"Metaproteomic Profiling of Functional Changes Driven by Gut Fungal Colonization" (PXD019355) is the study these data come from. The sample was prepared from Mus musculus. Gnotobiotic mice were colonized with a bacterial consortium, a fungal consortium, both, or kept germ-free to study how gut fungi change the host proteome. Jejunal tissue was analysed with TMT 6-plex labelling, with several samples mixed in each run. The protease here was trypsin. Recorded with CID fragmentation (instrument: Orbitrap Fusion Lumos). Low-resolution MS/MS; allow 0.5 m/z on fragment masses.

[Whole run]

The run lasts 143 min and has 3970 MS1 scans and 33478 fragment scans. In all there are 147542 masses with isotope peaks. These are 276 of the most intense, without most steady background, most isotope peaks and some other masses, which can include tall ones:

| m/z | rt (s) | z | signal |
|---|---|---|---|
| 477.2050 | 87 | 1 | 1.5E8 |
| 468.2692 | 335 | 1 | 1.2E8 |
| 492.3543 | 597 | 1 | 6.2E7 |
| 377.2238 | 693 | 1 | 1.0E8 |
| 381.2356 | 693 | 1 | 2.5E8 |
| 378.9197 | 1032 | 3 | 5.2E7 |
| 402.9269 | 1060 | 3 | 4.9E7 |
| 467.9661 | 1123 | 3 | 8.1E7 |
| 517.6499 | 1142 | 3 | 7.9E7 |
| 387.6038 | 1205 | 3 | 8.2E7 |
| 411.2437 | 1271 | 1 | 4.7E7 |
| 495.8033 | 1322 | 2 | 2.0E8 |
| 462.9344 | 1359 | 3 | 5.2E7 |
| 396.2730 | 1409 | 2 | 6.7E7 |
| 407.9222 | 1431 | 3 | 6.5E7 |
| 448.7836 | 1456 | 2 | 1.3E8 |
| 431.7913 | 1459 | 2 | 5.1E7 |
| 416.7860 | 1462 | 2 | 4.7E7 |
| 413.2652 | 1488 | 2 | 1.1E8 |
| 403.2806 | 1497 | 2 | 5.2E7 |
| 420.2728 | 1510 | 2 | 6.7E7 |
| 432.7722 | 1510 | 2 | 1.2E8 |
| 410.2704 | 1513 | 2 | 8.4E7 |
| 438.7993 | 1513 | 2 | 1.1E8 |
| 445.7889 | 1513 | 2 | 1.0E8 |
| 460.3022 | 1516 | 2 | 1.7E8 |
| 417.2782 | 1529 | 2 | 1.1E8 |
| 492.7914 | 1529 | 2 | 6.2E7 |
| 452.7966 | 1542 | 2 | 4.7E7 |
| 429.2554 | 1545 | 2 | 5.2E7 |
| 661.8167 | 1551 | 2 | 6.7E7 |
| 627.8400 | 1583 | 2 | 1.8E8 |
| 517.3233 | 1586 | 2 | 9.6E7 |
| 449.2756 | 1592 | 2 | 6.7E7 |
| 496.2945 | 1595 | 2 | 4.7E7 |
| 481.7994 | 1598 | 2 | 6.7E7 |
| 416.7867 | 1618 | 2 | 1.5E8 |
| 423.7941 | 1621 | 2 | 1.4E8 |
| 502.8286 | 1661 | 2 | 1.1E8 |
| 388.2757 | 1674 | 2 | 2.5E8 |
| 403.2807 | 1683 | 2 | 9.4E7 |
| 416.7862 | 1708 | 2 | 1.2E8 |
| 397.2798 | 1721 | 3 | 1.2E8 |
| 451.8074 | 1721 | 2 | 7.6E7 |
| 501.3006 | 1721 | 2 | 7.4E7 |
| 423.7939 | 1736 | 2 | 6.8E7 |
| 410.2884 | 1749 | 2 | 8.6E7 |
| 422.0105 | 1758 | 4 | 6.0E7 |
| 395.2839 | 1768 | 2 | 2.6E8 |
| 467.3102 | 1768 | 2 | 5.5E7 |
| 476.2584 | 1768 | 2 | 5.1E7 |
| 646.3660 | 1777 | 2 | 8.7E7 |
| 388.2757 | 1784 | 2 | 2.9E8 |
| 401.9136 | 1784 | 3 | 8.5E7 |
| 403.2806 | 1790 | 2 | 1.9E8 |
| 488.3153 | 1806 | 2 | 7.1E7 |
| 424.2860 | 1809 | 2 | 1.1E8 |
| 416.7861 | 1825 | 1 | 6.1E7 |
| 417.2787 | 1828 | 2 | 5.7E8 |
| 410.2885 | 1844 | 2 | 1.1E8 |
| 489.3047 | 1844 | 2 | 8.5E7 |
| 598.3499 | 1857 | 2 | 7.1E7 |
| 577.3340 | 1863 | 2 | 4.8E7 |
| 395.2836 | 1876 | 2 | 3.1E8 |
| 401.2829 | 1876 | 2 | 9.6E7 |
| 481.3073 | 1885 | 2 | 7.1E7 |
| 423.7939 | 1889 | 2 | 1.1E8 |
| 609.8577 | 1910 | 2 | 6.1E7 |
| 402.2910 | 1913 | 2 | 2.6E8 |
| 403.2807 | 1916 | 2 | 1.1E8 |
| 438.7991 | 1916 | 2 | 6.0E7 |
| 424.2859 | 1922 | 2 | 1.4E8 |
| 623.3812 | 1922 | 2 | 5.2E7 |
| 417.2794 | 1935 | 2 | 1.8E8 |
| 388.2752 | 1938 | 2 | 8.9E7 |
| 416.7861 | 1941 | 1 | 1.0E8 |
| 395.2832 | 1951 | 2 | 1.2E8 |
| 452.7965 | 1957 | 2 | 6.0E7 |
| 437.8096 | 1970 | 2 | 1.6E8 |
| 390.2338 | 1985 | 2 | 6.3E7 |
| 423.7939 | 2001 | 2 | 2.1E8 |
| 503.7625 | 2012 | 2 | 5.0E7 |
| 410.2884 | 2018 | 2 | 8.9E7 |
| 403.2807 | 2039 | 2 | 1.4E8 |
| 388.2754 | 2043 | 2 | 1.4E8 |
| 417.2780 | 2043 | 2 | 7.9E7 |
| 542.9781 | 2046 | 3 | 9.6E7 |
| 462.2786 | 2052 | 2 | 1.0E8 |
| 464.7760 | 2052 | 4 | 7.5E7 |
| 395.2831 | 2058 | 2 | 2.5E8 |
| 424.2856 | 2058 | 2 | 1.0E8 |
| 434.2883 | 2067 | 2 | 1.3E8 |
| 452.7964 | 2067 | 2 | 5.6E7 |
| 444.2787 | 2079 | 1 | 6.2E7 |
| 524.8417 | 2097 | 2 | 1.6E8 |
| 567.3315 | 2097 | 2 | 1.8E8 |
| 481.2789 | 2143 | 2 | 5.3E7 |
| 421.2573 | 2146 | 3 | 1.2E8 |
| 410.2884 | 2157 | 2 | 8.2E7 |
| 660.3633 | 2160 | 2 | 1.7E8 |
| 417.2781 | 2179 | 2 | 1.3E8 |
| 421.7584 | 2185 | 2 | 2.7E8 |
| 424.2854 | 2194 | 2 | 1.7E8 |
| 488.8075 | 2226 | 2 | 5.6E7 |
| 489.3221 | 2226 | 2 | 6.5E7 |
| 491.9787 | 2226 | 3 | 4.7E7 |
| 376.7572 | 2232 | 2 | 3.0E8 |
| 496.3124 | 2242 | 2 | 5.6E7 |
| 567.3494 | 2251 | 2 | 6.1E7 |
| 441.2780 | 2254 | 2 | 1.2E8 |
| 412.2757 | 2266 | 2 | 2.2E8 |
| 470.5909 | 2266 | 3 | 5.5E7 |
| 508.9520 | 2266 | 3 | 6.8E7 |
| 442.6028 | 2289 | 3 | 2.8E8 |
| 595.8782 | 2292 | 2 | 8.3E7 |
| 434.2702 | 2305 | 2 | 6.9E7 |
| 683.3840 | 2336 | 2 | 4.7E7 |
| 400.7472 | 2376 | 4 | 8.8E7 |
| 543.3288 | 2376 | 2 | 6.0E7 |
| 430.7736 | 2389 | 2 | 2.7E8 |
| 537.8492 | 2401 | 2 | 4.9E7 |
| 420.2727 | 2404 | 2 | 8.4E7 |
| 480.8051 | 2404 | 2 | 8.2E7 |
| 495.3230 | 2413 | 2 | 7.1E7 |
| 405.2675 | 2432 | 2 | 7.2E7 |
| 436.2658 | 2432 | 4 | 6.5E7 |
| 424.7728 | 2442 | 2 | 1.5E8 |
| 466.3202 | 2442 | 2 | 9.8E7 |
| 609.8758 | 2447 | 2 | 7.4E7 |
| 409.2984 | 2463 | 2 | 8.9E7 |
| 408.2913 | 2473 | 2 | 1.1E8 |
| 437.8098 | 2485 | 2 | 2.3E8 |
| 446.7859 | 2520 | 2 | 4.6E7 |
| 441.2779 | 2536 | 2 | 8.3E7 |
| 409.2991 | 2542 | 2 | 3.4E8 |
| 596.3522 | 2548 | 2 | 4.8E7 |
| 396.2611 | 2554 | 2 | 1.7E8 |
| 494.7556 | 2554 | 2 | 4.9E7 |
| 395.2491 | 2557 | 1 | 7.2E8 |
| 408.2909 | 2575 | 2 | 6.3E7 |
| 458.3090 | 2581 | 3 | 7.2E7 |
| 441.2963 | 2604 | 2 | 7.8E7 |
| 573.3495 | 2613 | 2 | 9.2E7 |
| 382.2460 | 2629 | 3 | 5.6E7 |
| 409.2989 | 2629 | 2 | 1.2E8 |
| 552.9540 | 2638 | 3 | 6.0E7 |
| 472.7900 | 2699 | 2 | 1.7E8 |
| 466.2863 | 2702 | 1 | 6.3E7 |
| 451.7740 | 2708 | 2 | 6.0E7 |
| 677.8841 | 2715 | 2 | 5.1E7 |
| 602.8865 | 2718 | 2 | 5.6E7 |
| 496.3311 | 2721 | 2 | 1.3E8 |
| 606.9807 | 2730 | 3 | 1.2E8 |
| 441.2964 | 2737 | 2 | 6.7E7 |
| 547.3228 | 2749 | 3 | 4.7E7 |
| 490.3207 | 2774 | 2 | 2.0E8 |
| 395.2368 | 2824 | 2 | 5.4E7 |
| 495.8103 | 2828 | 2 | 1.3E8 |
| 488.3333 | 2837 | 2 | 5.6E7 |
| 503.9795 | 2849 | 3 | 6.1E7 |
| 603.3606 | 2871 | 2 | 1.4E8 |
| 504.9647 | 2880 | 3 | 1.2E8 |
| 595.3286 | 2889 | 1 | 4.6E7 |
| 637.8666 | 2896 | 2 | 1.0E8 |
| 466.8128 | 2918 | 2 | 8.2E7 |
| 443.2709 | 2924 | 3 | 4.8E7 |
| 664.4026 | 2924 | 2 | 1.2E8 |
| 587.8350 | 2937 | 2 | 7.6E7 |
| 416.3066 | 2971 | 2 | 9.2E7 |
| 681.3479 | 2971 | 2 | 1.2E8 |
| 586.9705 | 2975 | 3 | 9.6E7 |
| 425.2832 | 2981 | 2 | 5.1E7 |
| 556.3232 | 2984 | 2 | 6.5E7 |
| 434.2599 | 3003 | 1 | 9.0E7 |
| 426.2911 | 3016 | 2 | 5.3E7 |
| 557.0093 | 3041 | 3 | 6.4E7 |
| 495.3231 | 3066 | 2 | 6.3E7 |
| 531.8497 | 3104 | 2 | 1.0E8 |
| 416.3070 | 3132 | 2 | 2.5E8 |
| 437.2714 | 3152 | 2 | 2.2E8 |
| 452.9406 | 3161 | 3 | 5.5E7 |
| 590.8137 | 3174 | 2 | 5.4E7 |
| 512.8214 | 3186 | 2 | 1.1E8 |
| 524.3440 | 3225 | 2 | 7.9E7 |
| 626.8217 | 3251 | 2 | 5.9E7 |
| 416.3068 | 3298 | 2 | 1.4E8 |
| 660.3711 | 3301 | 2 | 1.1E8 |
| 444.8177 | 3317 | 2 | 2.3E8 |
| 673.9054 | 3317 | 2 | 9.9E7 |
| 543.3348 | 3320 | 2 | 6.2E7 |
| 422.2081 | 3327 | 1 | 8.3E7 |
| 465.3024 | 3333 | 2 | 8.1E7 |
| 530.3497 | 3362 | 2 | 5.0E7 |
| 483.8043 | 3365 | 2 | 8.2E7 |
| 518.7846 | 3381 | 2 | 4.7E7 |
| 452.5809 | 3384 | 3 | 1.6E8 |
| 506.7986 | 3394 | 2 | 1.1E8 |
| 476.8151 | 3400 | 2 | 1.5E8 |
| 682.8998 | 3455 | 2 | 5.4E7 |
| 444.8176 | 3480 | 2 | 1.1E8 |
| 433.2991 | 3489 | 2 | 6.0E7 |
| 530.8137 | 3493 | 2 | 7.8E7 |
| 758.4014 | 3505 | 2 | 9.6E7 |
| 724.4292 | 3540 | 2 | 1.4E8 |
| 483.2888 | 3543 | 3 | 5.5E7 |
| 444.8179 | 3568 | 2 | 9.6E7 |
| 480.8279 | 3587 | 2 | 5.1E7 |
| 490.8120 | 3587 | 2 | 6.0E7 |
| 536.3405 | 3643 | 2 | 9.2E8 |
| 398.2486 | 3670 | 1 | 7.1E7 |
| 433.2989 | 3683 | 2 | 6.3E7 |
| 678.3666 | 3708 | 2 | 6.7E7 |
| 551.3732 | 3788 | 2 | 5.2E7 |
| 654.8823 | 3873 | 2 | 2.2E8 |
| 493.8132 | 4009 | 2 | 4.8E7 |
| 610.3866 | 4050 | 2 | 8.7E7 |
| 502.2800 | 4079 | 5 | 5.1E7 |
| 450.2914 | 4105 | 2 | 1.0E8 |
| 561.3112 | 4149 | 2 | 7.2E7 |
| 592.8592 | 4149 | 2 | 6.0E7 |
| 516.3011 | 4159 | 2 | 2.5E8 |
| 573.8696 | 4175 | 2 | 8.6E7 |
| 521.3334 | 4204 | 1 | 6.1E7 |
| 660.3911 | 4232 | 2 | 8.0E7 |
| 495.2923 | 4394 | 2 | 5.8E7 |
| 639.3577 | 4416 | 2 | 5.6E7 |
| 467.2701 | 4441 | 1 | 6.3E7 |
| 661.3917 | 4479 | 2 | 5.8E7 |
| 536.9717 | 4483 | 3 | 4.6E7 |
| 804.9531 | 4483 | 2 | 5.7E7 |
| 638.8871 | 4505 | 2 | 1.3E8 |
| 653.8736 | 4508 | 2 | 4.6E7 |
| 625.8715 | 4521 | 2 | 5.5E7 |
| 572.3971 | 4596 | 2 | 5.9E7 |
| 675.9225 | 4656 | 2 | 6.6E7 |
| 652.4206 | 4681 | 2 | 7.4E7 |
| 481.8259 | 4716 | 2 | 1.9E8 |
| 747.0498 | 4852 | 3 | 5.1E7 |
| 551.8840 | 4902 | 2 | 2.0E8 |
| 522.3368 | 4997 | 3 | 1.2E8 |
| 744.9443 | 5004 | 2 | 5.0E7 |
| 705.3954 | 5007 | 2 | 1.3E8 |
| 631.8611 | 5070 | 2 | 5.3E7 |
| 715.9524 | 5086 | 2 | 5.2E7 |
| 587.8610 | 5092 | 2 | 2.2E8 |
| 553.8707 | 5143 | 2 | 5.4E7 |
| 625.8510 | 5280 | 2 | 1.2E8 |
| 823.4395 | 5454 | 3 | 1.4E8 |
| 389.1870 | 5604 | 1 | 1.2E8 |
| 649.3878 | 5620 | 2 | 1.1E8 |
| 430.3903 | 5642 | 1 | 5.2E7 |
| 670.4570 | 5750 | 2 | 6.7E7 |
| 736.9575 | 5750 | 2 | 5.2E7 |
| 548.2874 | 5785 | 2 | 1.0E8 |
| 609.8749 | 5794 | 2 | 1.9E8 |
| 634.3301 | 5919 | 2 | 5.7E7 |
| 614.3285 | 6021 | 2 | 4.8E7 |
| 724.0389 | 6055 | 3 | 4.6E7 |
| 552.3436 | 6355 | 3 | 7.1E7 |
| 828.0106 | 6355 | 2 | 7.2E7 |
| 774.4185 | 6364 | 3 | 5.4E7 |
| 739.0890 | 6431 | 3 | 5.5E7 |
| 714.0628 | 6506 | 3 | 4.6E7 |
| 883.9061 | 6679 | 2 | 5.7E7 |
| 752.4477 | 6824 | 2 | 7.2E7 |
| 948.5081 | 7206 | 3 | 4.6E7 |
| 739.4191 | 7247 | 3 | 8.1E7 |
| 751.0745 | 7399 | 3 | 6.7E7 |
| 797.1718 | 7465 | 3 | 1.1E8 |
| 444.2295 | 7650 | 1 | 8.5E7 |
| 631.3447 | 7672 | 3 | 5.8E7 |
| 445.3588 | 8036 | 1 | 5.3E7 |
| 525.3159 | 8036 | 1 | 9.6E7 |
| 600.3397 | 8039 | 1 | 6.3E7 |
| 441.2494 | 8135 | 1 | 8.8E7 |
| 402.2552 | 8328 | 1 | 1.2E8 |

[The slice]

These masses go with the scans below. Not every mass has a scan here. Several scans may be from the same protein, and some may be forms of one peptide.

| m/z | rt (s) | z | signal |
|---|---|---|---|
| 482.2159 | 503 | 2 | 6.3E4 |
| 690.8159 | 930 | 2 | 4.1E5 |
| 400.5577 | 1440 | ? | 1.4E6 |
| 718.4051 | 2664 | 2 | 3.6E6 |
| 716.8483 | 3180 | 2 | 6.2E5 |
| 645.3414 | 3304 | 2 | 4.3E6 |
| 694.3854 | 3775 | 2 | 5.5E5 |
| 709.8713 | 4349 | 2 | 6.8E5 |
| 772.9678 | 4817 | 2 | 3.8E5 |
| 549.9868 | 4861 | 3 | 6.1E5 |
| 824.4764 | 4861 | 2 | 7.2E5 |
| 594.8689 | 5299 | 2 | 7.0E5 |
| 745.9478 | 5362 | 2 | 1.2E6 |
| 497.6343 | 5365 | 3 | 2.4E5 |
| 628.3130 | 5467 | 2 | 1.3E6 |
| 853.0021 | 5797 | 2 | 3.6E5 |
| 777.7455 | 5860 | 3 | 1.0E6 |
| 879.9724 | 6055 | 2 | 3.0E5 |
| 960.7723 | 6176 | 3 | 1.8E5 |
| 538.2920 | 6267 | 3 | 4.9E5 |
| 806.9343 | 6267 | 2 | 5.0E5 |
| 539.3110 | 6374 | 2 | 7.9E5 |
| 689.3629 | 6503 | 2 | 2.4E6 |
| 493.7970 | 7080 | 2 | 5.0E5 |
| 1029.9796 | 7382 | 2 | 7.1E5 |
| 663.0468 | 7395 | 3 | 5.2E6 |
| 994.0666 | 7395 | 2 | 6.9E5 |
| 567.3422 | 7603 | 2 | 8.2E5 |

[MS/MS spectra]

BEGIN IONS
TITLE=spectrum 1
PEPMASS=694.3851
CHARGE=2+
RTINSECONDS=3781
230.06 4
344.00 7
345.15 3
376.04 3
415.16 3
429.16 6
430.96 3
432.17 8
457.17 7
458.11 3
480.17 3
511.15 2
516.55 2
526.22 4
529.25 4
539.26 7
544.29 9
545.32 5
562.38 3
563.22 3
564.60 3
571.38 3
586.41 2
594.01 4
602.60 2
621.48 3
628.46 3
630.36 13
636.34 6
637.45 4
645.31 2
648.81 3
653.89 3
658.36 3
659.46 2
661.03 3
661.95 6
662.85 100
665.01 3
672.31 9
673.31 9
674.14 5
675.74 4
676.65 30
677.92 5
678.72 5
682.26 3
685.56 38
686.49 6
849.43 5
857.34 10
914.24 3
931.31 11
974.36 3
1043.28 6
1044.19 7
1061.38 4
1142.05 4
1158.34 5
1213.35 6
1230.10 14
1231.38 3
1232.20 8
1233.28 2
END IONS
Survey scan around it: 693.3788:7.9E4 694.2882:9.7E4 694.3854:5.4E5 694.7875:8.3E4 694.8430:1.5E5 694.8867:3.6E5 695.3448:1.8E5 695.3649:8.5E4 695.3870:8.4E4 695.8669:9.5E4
Interpreted peaks: 931.31: y8, 344.00: b1, 457.17: b2, 672.31: b4, 857.34: b6, 1043.28: b7, 1213.35: b9, 914.24: y8-NH3, 429.16: a2, 685.56: precursor-H2O²⁺, 458.11: b2 iso1
Leading candidate: (tmt)-NINTNAWVAR
Certainty: 99%
Protein: Lysophospholipid acyltransferase 5 (Lpcat3, Q91V01)

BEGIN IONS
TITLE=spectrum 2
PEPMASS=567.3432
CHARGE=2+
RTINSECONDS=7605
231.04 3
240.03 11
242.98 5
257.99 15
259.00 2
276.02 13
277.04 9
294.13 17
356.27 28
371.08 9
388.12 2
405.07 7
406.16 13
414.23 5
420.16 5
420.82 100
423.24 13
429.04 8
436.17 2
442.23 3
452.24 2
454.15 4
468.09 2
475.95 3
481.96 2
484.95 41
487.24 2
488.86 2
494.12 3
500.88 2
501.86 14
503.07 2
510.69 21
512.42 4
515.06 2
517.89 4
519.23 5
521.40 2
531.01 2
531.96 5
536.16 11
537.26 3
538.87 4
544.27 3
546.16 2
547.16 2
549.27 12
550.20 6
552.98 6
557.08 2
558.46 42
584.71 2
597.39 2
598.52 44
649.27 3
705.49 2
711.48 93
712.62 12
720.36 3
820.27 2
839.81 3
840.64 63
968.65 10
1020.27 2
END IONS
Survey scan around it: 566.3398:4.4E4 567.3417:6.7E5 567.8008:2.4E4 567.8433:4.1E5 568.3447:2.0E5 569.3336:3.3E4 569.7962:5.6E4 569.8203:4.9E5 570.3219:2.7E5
Interpreted peaks: 294.13: y2, 423.24: y3, 536.16: y4, 649.27: y5, 720.36: y6, 414.23: b2, 598.52: b4, 711.48: b5, 840.64: b6, 968.65: b7, 276.02: y2-H2O, 406.16: y3-NH3, 519.23: y4-NH3, 558.46: precursor-H2O²⁺, 537.26: y4 iso1, 712.62: b5 iso1
Leading candidate: (tmt)-AIALLEQF
Certainty: 99%
Protein: Carboxylesterase 1F (Ces1f, Q91WU0)

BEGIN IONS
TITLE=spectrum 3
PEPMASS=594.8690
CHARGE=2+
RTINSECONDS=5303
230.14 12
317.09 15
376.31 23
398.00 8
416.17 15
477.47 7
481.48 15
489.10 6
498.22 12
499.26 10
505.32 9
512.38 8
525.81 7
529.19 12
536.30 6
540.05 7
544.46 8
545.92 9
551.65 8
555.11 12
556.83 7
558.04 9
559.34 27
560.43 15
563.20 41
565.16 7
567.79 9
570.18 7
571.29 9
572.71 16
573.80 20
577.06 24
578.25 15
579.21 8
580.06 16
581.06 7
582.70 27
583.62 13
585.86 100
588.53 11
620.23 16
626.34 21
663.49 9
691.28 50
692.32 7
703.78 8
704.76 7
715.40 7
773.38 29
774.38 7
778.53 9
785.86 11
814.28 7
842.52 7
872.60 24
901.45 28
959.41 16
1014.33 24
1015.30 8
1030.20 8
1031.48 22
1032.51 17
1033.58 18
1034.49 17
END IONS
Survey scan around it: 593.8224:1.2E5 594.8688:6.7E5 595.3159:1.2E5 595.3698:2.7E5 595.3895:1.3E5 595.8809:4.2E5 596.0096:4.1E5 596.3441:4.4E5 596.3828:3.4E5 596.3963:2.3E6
Interpreted peaks: 498.22: y4, 626.34: y6, 773.38: y7, 317.09: b1, 416.17: b2, 563.20: b3, 620.23: b4, 691.28: b5, 901.45: b7, 585.86: precursor-H2O²⁺, 692.32: b5 iso1, 774.38: y7 iso1
Leading candidate: (tmt)-SVFGAPILR
Certainty: 99%
Protein: Carboxylesterase 1F (Ces1f, Q91WU0) (or a close relative)

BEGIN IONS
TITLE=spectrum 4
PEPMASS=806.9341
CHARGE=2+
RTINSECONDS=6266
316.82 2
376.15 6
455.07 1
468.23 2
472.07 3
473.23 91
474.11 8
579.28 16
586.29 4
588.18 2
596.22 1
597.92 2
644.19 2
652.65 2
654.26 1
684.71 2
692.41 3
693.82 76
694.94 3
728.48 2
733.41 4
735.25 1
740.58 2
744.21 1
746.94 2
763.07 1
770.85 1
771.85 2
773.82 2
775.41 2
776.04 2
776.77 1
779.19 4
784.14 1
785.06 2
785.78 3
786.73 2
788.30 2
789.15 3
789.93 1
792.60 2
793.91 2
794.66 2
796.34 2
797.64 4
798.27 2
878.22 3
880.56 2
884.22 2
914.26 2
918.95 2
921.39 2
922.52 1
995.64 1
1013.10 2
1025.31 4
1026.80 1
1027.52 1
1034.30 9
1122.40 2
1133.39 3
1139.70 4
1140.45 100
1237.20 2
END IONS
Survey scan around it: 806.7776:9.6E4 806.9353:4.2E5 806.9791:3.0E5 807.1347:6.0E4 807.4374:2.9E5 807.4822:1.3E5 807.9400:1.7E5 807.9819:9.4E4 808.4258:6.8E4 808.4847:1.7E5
Interpreted peaks: 376.15: y1, 473.23: y2, 588.18: y3, 1034.30: y7, 579.28: b3, 692.41: b4, 878.22: b6, 1025.31: b7, 1140.45: b8, 788.30: y5-H2O, 474.11: y2 iso1
Leading candidate: (tmt)-SFDIDAFDPK(tmt)
Certainty: 99%
Protein: Arginase-2, mitochondrial (Arg2, O08691)

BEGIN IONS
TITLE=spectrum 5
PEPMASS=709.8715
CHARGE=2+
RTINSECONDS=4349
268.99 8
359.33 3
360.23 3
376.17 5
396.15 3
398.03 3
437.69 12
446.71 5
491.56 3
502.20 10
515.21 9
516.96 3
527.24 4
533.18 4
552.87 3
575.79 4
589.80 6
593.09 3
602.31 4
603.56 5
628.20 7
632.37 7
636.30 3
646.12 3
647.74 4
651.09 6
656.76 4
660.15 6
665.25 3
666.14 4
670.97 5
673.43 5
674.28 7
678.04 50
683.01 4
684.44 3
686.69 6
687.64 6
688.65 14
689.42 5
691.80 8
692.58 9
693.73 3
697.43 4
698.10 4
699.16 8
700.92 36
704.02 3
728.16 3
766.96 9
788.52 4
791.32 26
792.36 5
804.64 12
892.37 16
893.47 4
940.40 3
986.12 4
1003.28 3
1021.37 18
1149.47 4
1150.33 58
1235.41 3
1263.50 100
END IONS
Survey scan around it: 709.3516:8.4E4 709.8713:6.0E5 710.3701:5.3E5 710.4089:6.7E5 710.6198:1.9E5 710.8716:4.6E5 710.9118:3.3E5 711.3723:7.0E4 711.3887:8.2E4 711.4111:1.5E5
Interpreted peaks: 268.99: y2, 527.24: y4, 628.20: y5, 502.20: y8²⁺, 515.21: b3, 678.04: b4, 791.32: b5, 892.37: b6, 1021.37: b7, 1150.33: b8, 1263.50: b9, 660.15: b4-H2O, 700.92: precursor-H2O²⁺, 792.36: b5 iso1, 893.47: b6 iso1
Leading candidate: (tmt)-EGVYITEEIH
Certainty: 99%
Protein: Arginase-2, mitochondrial (Arg2, O08691)

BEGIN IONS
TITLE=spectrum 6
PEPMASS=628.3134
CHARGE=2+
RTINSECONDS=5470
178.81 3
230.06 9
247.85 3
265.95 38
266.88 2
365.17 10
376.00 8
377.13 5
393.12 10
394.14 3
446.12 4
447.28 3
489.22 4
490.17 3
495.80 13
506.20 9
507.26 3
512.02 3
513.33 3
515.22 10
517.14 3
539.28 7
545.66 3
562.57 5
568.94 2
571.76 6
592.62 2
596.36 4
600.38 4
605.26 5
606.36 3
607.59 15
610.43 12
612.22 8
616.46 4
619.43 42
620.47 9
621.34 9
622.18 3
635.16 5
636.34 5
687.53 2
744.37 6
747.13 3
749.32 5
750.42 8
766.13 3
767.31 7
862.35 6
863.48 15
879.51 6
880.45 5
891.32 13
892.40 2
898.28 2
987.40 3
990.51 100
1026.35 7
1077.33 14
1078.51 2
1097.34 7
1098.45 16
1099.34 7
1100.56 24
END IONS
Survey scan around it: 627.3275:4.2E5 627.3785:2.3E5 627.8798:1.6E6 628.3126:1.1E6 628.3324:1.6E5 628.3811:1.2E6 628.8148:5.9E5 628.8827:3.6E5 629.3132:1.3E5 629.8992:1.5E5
Interpreted peaks: no assignments
Leading candidate: no reliable match

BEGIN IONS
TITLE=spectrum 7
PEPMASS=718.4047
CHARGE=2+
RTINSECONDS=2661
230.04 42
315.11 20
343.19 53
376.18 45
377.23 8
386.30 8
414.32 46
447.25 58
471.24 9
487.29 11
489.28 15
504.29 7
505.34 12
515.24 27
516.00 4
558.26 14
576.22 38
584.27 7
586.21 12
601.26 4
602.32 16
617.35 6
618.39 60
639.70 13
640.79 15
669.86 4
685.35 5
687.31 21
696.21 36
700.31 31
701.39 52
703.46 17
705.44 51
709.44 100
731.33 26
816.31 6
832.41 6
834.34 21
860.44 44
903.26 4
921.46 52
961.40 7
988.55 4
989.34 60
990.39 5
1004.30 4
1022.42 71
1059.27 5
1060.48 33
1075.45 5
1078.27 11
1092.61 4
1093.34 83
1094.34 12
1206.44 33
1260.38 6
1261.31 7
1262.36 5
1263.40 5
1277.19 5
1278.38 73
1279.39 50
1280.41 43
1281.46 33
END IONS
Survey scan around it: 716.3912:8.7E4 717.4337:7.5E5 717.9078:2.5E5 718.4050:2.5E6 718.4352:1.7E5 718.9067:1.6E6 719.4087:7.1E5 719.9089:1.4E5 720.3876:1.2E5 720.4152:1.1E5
Interpreted peaks: 376.18: y1, 447.25: y2, 576.22: y3, 705.44: y4, 834.34: y5, 921.46: y6, 1022.42: y7, 1093.34: y8, 343.19: b1, 414.32: b2, 515.24: b3, 602.32: b4, 731.33: b5, 860.44: b6, 989.34: b7, 1060.48: b8, 558.26: y3-H2O, 687.31: y4-H2O, 816.31: y5-H2O, 903.26: y6-H2O, 1004.30: y7-H2O, 1075.45: y8-H2O, 584.27: b4-H2O, 315.11: a1, 386.30: a2, 487.29: a3, 832.41: a6, 961.40: a7, 709.44: precursor-H2O²⁺, 377.23: y1 iso1, 990.39: b7 iso1, 1094.34: y8 iso1
Leading candidate: (tmt)-LATSEEEAK(tmt)
Certainty: 99%
Protein: Arginase-2, mitochondrial (Arg2, O08691)

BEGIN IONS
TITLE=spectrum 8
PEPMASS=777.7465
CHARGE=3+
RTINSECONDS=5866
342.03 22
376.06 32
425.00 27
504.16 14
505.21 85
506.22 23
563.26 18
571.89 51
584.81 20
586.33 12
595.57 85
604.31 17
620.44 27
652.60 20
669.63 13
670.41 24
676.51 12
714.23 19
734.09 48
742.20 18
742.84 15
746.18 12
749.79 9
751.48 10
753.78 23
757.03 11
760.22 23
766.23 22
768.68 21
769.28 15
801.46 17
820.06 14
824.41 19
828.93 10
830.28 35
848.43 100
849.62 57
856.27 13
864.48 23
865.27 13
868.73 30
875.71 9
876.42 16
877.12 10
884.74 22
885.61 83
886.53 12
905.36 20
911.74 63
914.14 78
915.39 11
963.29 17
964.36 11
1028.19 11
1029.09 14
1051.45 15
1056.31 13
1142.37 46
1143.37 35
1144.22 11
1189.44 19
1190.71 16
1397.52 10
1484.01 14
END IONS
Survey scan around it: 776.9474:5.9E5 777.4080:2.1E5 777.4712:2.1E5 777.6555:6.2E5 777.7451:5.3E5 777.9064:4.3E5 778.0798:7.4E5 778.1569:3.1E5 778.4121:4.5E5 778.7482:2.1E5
Interpreted peaks: 376.06: y1, 505.21: y2, 604.31: y3, 751.48: y4, 848.43: y5, 963.29: y6, 1189.44: y8, 595.57: y8²⁺, 652.60: y9²⁺, 766.23: y11²⁺, 714.23: b5, 1028.19: b8, 1142.37: b9, 571.89: b9²⁺, 620.44: b10²⁺, 742.20: b12²⁺, 864.48: b14²⁺, 586.33: y8-H2O²⁺ or y3-H2O, 914.14: b15²⁺ or b7, 506.22: y2 iso1, 849.62: y5 iso1, 964.36: y6 iso1, 1143.37: b9 iso1
Leading candidate: (tmt)-GVNVDSLNNPEDPFVEK(tmt)
Certainty: 99%
Protein: Cytochrome P450 3A11 (Cyp3a11, Q64459) (or a close relative)

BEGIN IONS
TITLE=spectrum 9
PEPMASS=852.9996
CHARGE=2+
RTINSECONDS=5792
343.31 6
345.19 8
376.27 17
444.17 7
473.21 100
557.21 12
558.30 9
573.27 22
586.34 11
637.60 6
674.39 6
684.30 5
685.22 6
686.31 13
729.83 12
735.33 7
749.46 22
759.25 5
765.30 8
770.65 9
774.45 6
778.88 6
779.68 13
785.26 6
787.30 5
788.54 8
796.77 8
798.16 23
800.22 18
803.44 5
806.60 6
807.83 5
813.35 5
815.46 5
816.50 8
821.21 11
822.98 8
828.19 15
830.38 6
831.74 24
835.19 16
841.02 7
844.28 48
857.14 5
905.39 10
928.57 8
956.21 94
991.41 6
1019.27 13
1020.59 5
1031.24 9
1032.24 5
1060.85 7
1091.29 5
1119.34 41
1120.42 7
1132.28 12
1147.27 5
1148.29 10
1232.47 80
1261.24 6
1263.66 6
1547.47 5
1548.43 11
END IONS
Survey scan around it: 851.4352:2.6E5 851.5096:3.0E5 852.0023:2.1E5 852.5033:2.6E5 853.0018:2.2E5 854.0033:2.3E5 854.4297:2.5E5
Interpreted peaks: 376.27: y1, 473.21: y2, 586.34: y3, 749.46: y4, 905.39: y6, 1019.27: y7, 1132.28: y8, 345.19: b1, 444.17: b2, 573.27: b3, 686.31: b4, 800.22: b5, 857.14: b6, 956.21: b7, 1119.34: b8, 1232.47: b9, 830.38: y5-H2O, 1120.42: b8 iso1
Leading candidate: (tmt)-DVELNGVYIPK(tmt)
Certainty: 99%
Protein: Cytochrome P450 3A11 (Cyp3a11, Q64459) (or a close relative)

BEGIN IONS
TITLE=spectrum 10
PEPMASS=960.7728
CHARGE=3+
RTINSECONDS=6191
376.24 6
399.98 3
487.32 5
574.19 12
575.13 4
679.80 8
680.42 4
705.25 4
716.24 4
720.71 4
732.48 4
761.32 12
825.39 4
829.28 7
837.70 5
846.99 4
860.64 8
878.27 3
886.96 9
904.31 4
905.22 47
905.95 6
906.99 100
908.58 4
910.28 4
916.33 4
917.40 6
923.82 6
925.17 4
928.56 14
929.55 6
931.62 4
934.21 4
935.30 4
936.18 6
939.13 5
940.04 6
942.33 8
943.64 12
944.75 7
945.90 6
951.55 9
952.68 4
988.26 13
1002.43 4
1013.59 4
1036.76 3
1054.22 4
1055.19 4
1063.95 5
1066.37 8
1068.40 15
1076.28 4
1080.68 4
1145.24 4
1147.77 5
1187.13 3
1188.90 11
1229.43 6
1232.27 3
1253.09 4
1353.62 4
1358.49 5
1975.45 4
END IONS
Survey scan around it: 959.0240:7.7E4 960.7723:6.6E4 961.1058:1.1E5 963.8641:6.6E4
Interpreted peaks: 399.98: y3, 905.22: y8, 1068.40: y9, 680.42: y11²⁺, 935.30: b7, 1066.37: b8, 1229.43: b9, 1358.49: b10, 761.32: b11²⁺, 825.39: b12²⁺, 906.99: b13²⁺, 988.26: b14²⁺, 1036.76: b15²⁺, 1353.62: b21²⁺, 917.40: b7-H2O, 574.19: y5 or b4
Leading candidate: (tmt)-DTGAPTYMYEYQYYPSFSSPQR
Certainty: 99%
Protein: Carboxylesterase 1F (Ces1f, Q91WU0)

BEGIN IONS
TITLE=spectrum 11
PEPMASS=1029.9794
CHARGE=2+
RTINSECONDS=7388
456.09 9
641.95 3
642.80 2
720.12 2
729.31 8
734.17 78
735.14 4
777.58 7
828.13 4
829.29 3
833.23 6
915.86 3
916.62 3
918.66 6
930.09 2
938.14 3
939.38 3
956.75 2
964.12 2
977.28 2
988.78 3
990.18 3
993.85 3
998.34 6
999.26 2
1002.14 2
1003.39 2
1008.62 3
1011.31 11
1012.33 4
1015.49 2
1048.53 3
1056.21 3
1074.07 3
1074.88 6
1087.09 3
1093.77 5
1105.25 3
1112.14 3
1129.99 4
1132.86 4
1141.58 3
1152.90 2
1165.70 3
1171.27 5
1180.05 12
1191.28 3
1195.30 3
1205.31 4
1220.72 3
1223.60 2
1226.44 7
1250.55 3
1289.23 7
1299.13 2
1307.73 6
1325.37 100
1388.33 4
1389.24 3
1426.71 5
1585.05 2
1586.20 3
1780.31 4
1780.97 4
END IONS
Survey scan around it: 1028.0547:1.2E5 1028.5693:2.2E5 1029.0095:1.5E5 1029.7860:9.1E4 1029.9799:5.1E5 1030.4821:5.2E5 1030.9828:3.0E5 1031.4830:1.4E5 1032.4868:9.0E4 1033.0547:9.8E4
Interpreted peaks: 734.17: y6, 833.23: y7, 1195.30: y10, 1011.31: b7, 1226.44: b9, 1325.37: b10, 735.14: y6 iso1, 1012.33: b7 iso1
Leading candidate: (tmt)-DFGDLSFTNVPQDDPY
Certainty: 65%
Protein: Arginase-2, mitochondrial (Arg2, O08691), if the peptide is right

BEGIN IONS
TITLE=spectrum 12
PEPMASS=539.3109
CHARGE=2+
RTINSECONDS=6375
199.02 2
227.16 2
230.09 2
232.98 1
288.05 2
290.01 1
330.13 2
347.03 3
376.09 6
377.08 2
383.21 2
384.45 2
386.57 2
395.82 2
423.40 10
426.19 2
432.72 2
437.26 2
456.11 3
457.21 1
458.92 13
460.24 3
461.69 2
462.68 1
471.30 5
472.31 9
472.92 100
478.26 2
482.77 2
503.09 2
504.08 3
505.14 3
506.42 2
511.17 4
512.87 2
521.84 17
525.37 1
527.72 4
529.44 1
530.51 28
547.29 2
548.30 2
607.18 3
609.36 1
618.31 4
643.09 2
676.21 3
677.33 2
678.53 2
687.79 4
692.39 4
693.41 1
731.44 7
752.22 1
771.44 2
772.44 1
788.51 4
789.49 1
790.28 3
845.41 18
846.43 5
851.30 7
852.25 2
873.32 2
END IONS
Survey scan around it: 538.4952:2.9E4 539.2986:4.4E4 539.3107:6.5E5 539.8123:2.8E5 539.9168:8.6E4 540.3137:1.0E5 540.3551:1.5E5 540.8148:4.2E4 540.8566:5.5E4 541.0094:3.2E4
Interpreted peaks: 347.03: y4, 460.24: y5, 607.18: y6, 471.30: b2, 618.31: b3, 731.44: b4, 788.51: b5, 845.41: b6, 530.51: precursor-H2O²⁺, 789.49: b5 iso1, 846.43: b6 iso1
Leading candidate: (tmt)-QIFLGGVD
Certainty: 98%
Protein: ADP/ATP translocase 2 (Slc25a5, P51881) (or a close relative)

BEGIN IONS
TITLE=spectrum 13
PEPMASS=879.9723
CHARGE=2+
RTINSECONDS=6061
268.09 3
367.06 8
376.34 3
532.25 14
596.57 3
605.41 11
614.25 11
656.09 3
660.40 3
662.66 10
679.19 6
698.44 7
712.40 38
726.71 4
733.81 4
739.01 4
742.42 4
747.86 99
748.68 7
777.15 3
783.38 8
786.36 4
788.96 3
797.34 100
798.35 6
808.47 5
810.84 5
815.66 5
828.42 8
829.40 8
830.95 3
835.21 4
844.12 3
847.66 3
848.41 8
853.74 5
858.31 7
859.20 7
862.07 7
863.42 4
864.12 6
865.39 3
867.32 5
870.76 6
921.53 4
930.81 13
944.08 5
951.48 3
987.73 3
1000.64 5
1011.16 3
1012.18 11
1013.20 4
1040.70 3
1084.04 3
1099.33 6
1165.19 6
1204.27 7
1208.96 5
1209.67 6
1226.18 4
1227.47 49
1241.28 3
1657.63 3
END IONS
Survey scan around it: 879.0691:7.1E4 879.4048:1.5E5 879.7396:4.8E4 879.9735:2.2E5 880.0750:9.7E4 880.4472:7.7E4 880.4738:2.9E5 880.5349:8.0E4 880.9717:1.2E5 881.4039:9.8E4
Interpreted peaks: 532.25: y5, 660.40: y6, 951.48: y9, 367.06: b1, 679.19: b4, 808.47: b5, 865.39: b6, 1012.18: b7, 1099.33: b8, 1227.47: b9, 614.25: b9²⁺, 662.66: b10²⁺, 712.40: b11²⁺, 747.86: b12²⁺, 797.34: b13²⁺, 848.41: b6-NH3, 605.41: b9-H2O²⁺, 1013.20: b7 iso1
Leading candidate: (tmt)-HVNVEGFSQPVAVF
Certainty: 99%
Protein: Carboxylesterase 1F (Ces1f, Q91WU0)

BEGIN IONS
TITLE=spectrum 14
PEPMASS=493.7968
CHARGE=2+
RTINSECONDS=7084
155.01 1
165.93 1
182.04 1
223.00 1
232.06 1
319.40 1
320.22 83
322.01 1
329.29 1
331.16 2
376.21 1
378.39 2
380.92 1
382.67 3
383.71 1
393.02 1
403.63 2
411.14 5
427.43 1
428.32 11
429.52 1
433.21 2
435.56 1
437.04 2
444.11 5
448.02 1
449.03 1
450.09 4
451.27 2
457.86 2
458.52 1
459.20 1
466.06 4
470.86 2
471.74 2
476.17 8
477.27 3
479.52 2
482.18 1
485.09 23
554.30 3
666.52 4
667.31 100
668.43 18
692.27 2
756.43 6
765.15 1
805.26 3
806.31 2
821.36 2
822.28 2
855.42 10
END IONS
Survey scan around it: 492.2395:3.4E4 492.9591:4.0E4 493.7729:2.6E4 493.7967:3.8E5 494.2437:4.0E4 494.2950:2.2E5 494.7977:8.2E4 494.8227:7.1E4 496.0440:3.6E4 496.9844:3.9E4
Interpreted peaks: 320.22: y3, 554.30: b3, 667.31: b4, 485.09: precursor-H2O²⁺, 668.43: b4 iso1
Leading candidate: (tmt)-VPQLPGF
Certainty: 95%
Protein: Arginase-2, mitochondrial (Arg2, O08691)

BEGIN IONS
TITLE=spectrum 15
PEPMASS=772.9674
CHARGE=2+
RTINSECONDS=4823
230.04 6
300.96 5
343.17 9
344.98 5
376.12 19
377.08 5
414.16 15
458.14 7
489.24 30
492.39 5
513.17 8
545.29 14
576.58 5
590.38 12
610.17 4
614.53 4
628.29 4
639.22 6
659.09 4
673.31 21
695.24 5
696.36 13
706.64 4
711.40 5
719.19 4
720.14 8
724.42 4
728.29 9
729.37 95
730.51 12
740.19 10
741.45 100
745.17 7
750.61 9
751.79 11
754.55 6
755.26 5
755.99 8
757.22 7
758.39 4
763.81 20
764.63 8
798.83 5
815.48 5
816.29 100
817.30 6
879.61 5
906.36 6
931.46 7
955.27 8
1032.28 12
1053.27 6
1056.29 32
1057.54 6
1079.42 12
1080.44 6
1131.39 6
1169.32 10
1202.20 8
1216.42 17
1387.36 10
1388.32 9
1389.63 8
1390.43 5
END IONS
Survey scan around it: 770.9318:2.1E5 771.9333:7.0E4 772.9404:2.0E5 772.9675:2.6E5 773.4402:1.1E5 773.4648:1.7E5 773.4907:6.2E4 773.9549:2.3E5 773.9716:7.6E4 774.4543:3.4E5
Interpreted peaks: 376.12: y1, 489.24: y2, 590.38: y3, 719.19: y4, 816.29: y5, 931.46: y6, 1032.28: y7, 1131.39: y8, 343.17: b1, 414.16: b2, 513.17: b3, 729.37: b5, 955.27: b7, 1056.29: b8, 1169.32: b9, 711.40: b5-H2O, 763.81: precursor-H2O²⁺, 377.08: y1 iso1, 730.51: b5 iso1, 817.30: y5 iso1
Leading candidate: (tmt)-LAVTDPETIK(tmt)
Certainty: 99%
Protein: Cytochrome P450 3A11 (Cyp3a11, Q64459)

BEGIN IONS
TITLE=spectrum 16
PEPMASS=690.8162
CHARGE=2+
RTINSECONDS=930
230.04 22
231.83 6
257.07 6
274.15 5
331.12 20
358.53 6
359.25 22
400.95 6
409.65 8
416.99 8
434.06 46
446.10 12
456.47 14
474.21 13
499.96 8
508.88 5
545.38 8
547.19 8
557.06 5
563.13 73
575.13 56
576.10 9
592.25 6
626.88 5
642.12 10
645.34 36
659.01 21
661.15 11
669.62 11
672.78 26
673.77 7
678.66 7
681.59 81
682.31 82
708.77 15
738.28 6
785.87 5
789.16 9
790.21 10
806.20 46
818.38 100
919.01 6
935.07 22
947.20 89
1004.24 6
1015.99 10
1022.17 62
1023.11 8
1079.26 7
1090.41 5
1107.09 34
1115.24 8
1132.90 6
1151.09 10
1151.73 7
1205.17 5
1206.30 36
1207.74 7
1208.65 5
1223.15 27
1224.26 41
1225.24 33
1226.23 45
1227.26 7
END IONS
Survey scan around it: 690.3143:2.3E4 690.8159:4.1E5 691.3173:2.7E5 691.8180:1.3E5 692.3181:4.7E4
Interpreted peaks: 274.15: y2, 434.06: y3, 563.13: y4, 806.20: y6, 935.07: y7, 1022.17: y8, 359.25: b1, 446.10: b2, 575.13: b3, 818.38: b5, 947.20: b6, 1107.09: b7, 1206.30: b8, 257.07: y2-NH3, 416.99: y3-NH3, 789.16: y6-NH3, 1004.24: y8-H2O, 557.06: b3-H2O, 1090.41: b7-NH3, 331.12: a1, 547.19: a3, 661.15: a4, 790.21: a5, 1079.26: a7, 681.59: precursor-H2O²⁺, 576.10: b3 iso1, 1023.11: y8 iso1
Leading candidate: (tmt)-ESENEEC(cam)VR
Certainty: 99%
Protein: Arginase-2, mitochondrial (Arg2, O08691)

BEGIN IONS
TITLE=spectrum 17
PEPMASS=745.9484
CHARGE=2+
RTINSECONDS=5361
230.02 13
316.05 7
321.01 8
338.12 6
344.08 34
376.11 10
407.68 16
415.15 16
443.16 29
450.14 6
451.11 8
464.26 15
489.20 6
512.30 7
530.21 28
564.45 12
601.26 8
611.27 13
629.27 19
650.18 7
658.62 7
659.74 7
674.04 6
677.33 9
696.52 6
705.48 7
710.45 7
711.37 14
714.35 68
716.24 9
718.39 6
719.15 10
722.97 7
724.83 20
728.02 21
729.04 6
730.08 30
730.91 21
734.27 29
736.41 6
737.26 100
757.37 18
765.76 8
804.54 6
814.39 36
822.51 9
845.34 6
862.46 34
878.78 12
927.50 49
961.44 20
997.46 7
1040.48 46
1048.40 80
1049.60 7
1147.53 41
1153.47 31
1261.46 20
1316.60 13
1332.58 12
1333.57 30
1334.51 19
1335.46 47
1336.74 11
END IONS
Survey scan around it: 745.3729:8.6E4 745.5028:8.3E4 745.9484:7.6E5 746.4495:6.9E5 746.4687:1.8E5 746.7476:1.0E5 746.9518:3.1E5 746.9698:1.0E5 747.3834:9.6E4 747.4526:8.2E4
Interpreted peaks: 338.12: y2, 451.11: y3, 677.33: y5, 734.27: y6, 862.46: y7, 961.44: y8, 1048.40: y9, 1147.53: y10, 344.08: b1, 443.16: b2, 530.21: b3, 629.27: b4, 757.37: b5, 814.39: b6, 927.50: b7, 1040.48: b8, 1153.47: b9, 1316.60: b10, 321.01: y2-NH3, 845.34: y7-NH3, 512.30: b3-H2O, 611.27: b4-H2O, 316.05: a1, 415.15: a2, 601.26: a4, 737.26: precursor-H2O²⁺
Leading candidate: (tmt)-NVSVQGIIIYR
Certainty: 99%
Protein: ADP/ATP translocase 2 (Slc25a5, P51881)

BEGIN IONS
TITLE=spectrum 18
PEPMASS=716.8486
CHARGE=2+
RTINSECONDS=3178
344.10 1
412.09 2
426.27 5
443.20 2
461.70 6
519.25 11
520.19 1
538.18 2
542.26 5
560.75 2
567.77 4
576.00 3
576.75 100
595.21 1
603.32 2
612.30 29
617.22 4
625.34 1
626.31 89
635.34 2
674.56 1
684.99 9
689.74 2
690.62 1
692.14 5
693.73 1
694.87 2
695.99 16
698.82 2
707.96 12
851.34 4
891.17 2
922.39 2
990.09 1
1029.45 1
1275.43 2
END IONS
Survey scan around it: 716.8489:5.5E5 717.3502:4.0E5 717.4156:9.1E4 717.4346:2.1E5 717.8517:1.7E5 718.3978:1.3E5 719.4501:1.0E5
Interpreted peaks: 891.17: y8, 344.10: b1, 443.20: b2, 542.26: b3, 851.34: b6, 922.39: b7, 461.70: b7²⁺, 519.25: b8²⁺, 576.75: b9²⁺, 626.31: b10²⁺, 426.27: b2-NH3, 617.22: b10-H2O²⁺, 707.96: precursor-H2O²⁺
Leading candidate: (tmt)-NVVGDHADDVY
Certainty: 99%
Protein: Carboxylesterase 1F (Ces1f, Q91WU0)

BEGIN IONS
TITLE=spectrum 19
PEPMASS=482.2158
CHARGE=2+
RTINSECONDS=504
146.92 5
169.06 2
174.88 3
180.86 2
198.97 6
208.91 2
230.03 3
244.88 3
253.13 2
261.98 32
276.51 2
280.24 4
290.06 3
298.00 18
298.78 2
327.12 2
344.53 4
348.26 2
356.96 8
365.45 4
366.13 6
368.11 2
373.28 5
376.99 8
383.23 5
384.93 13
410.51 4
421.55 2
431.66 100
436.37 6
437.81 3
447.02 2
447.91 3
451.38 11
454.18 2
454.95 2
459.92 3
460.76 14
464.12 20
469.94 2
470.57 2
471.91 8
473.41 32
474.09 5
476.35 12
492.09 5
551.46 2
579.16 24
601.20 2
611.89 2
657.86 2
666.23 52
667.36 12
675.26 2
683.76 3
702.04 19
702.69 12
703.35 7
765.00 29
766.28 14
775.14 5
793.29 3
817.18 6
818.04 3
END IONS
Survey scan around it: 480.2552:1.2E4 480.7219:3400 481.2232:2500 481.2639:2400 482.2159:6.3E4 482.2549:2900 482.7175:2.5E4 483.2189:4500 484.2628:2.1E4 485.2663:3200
Interpreted peaks: no assignments
Leading candidate: no confident match

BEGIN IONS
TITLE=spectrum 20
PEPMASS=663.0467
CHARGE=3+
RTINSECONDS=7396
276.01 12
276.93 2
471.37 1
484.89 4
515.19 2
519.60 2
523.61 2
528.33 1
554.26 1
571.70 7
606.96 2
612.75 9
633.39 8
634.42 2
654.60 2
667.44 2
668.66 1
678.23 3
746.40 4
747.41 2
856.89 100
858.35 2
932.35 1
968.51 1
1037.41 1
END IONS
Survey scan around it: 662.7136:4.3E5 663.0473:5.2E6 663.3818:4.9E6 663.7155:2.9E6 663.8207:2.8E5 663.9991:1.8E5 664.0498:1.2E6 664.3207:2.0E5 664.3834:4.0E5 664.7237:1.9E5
Interpreted peaks: 276.01: y2, 633.39: y3, 554.26: b3, 968.51: b7, 484.89: b7²⁺, 678.23: b10²⁺, 856.89: b11²⁺, 612.75: y8²⁺ or b9-H2O²⁺, 634.42: y3 iso1
Leading candidate: (tmt)-VPQLPGFSWIK(tmt)PC(cam)
Certainty: 99%
Protein: Arginase-2, mitochondrial (Arg2, O08691)

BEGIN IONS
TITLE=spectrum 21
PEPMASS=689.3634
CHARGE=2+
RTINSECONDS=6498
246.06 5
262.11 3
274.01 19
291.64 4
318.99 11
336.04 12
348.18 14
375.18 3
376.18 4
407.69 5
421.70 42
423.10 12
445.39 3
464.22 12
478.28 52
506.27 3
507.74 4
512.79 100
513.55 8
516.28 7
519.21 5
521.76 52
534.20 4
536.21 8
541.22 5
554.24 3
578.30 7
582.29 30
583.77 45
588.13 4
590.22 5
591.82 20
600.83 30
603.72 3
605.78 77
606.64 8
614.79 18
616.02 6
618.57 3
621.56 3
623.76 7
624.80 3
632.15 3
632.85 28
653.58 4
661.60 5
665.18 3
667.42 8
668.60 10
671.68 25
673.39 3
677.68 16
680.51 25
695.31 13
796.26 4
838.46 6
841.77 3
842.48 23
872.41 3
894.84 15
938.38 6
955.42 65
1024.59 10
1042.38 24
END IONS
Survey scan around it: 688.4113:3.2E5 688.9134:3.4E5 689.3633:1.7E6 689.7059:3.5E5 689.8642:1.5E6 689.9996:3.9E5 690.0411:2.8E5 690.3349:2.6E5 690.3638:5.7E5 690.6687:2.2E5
Interpreted peaks: 336.04: y2, 423.10: y3, 536.21: y4, 796.26: y6, 582.29: b3, 695.31: b4, 348.18: b4²⁺, 842.48: b5, 421.70: b5²⁺, 955.42: b6, 478.28: b6²⁺, 1042.38: b7, 521.76: b7²⁺, 614.79: b8²⁺, 318.99: y2-NH3, 665.18: y5-H2O, 938.38: b6-NH3, 1024.59: b7-H2O, 554.24: a3, 680.51: precursor-H2O²⁺
Leading candidate: (tmt)-NTHIFISWM
Certainty: 99%
Protein: ADP/ATP translocase 2 (Slc25a5, P51881)

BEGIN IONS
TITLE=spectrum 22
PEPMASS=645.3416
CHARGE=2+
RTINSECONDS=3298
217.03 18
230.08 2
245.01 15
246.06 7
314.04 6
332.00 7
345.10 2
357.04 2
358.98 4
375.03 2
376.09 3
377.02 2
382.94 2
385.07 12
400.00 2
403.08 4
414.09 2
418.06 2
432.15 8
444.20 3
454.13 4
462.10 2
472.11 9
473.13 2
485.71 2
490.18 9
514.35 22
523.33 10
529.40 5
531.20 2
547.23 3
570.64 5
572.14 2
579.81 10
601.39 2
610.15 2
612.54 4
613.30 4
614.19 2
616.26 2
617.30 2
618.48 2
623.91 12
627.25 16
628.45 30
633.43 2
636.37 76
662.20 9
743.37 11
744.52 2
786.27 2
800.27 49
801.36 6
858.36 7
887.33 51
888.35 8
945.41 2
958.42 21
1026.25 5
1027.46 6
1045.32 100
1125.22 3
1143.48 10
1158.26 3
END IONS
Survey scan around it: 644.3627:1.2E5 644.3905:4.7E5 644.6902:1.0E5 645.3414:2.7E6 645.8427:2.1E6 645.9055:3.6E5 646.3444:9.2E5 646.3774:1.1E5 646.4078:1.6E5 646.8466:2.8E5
Interpreted peaks: no assignments
Leading candidate: none found

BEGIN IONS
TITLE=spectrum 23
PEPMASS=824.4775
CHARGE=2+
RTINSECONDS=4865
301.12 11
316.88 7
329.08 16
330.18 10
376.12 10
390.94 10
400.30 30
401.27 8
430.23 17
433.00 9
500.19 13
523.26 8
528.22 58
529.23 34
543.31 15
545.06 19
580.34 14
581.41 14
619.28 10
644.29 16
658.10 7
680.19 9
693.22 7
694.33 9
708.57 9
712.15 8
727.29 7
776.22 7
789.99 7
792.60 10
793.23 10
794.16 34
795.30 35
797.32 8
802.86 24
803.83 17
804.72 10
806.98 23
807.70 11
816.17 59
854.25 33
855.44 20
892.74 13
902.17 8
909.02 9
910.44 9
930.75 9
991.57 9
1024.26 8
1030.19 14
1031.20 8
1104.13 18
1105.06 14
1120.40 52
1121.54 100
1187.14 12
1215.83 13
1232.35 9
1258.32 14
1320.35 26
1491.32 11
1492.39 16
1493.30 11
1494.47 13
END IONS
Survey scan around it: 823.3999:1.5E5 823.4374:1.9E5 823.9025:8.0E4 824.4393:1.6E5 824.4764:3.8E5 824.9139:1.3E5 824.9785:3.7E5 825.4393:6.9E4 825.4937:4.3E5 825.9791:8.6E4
Interpreted peaks: 376.12: y1, 433.00: y2, 580.34: y3, 693.22: y4, 794.16: y5, 1120.40: y9, 329.08: b1, 400.30: b2, 528.22: b3, 854.25: b7, 776.22: y5-H2O, 301.12: a1, 500.19: a3, 816.17: precursor-NH3²⁺, 401.27: b2 iso1, 855.44: b7 iso1
Leading candidate: (tmt)-VAQPGGDTIFGK(tmt)
Certainty: 99%
Protein: Adenosine 5'-monophosphoramidase HINT1 (Hint1, P70349)

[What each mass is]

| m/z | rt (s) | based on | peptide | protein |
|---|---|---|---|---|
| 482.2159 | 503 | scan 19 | no label | - |
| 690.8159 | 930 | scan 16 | (tmt)-ESENEEC(cam)VR | Arg2 |
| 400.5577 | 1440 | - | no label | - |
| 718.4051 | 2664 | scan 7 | (tmt)-LATSEEEAK(tmt) | Arg2 |
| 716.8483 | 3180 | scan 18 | (tmt)-NVVGDHADDVY | Ces1f |
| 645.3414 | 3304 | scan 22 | no label | - |
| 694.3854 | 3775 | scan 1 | (tmt)-NINTNAWVAR | Lpcat3 |
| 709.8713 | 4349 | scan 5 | (tmt)-EGVYITEEIH | Arg2 |
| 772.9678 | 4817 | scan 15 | (tmt)-LAVTDPETIK(tmt) | Cyp3a11 |
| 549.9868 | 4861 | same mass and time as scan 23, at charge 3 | (tmt)-VAQPGGDTIFGK(tmt) | Hint1 |
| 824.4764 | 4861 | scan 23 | (tmt)-VAQPGGDTIFGK(tmt) | Hint1 |
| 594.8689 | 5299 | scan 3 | (tmt)-SVFGAPILR | Ces1f (or a close relative) |
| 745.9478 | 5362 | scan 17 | (tmt)-NVSVQGIIIYR | Slc25a5 |
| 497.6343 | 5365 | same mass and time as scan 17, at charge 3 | (tmt)-NVSVQGIIIYR | Slc25a5 |
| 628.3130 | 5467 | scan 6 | no label | - |
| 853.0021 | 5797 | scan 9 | (tmt)-DVELNGVYIPK(tmt) | Cyp3a11 (or a close relative) |
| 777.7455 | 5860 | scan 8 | (tmt)-GVNVDSLNNPEDPFVEK(tmt) | Cyp3a11 (or a close relative) |
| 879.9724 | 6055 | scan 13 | (tmt)-HVNVEGFSQPVAVF | Ces1f |
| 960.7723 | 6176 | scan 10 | (tmt)-DTGAPTYMYEYQYYPSFSSPQR | Ces1f |
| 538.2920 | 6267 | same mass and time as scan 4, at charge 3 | (tmt)-SFDIDAFDPK(tmt) | Arg2 |
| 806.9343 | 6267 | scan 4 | (tmt)-SFDIDAFDPK(tmt) | Arg2 |
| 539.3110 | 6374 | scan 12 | (tmt)-QIFLGGVD | Slc25a5 (or a close relative) |
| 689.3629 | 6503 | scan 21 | (tmt)-NTHIFISWM | Slc25a5 |
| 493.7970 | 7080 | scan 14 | (tmt)-VPQLPGF | Arg2 |
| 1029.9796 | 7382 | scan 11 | (tmt)-DFGDLSFTNVPQDDPY (uncertain) | Arg2, if the peptide is right |
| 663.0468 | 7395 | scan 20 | (tmt)-VPQLPGFSWIK(tmt)PC(cam) | Arg2 |
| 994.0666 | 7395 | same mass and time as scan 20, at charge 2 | (tmt)-VPQLPGFSWIK(tmt)PC(cam) | Arg2 |
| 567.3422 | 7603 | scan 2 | (tmt)-AIALLEQF | Ces1f |

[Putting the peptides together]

- Scans 2, 3, 10, 13 and 18: 5 peptides of Carboxylesterase 1F (Ces1f, Q91WU0). These scans cover residues 37-50, 376-383, 437-458 and 461-480 of its 561 residues. 1 of the peptides could also come from a close relative.
- Scans 4, 5, 7, 14, 16 and 20: 6 peptides of Arginase-2, mitochondrial (Arg2, O08691). These scans cover residues 175-187, 249-258, 275-284, 301-309 and 345-353 of its 354 residues. Scan 11 may belong here too.
- Scans 8, 9 and 15: 3 peptides of Cytochrome P450 3A11 (Cyp3a11, Q64459). These scans cover residues 82-91, 190-206 and 381-391 of its 504 residues. 2 of the peptides could also come from a close relative.
- Scans 12, 17 and 21: 3 peptides of ADP/ATP translocase 2 (Slc25a5, P51881). These scans cover residues 97-104, 178-188 and 207-215 of its 298 residues. 1 of the peptides could also come from a close relative.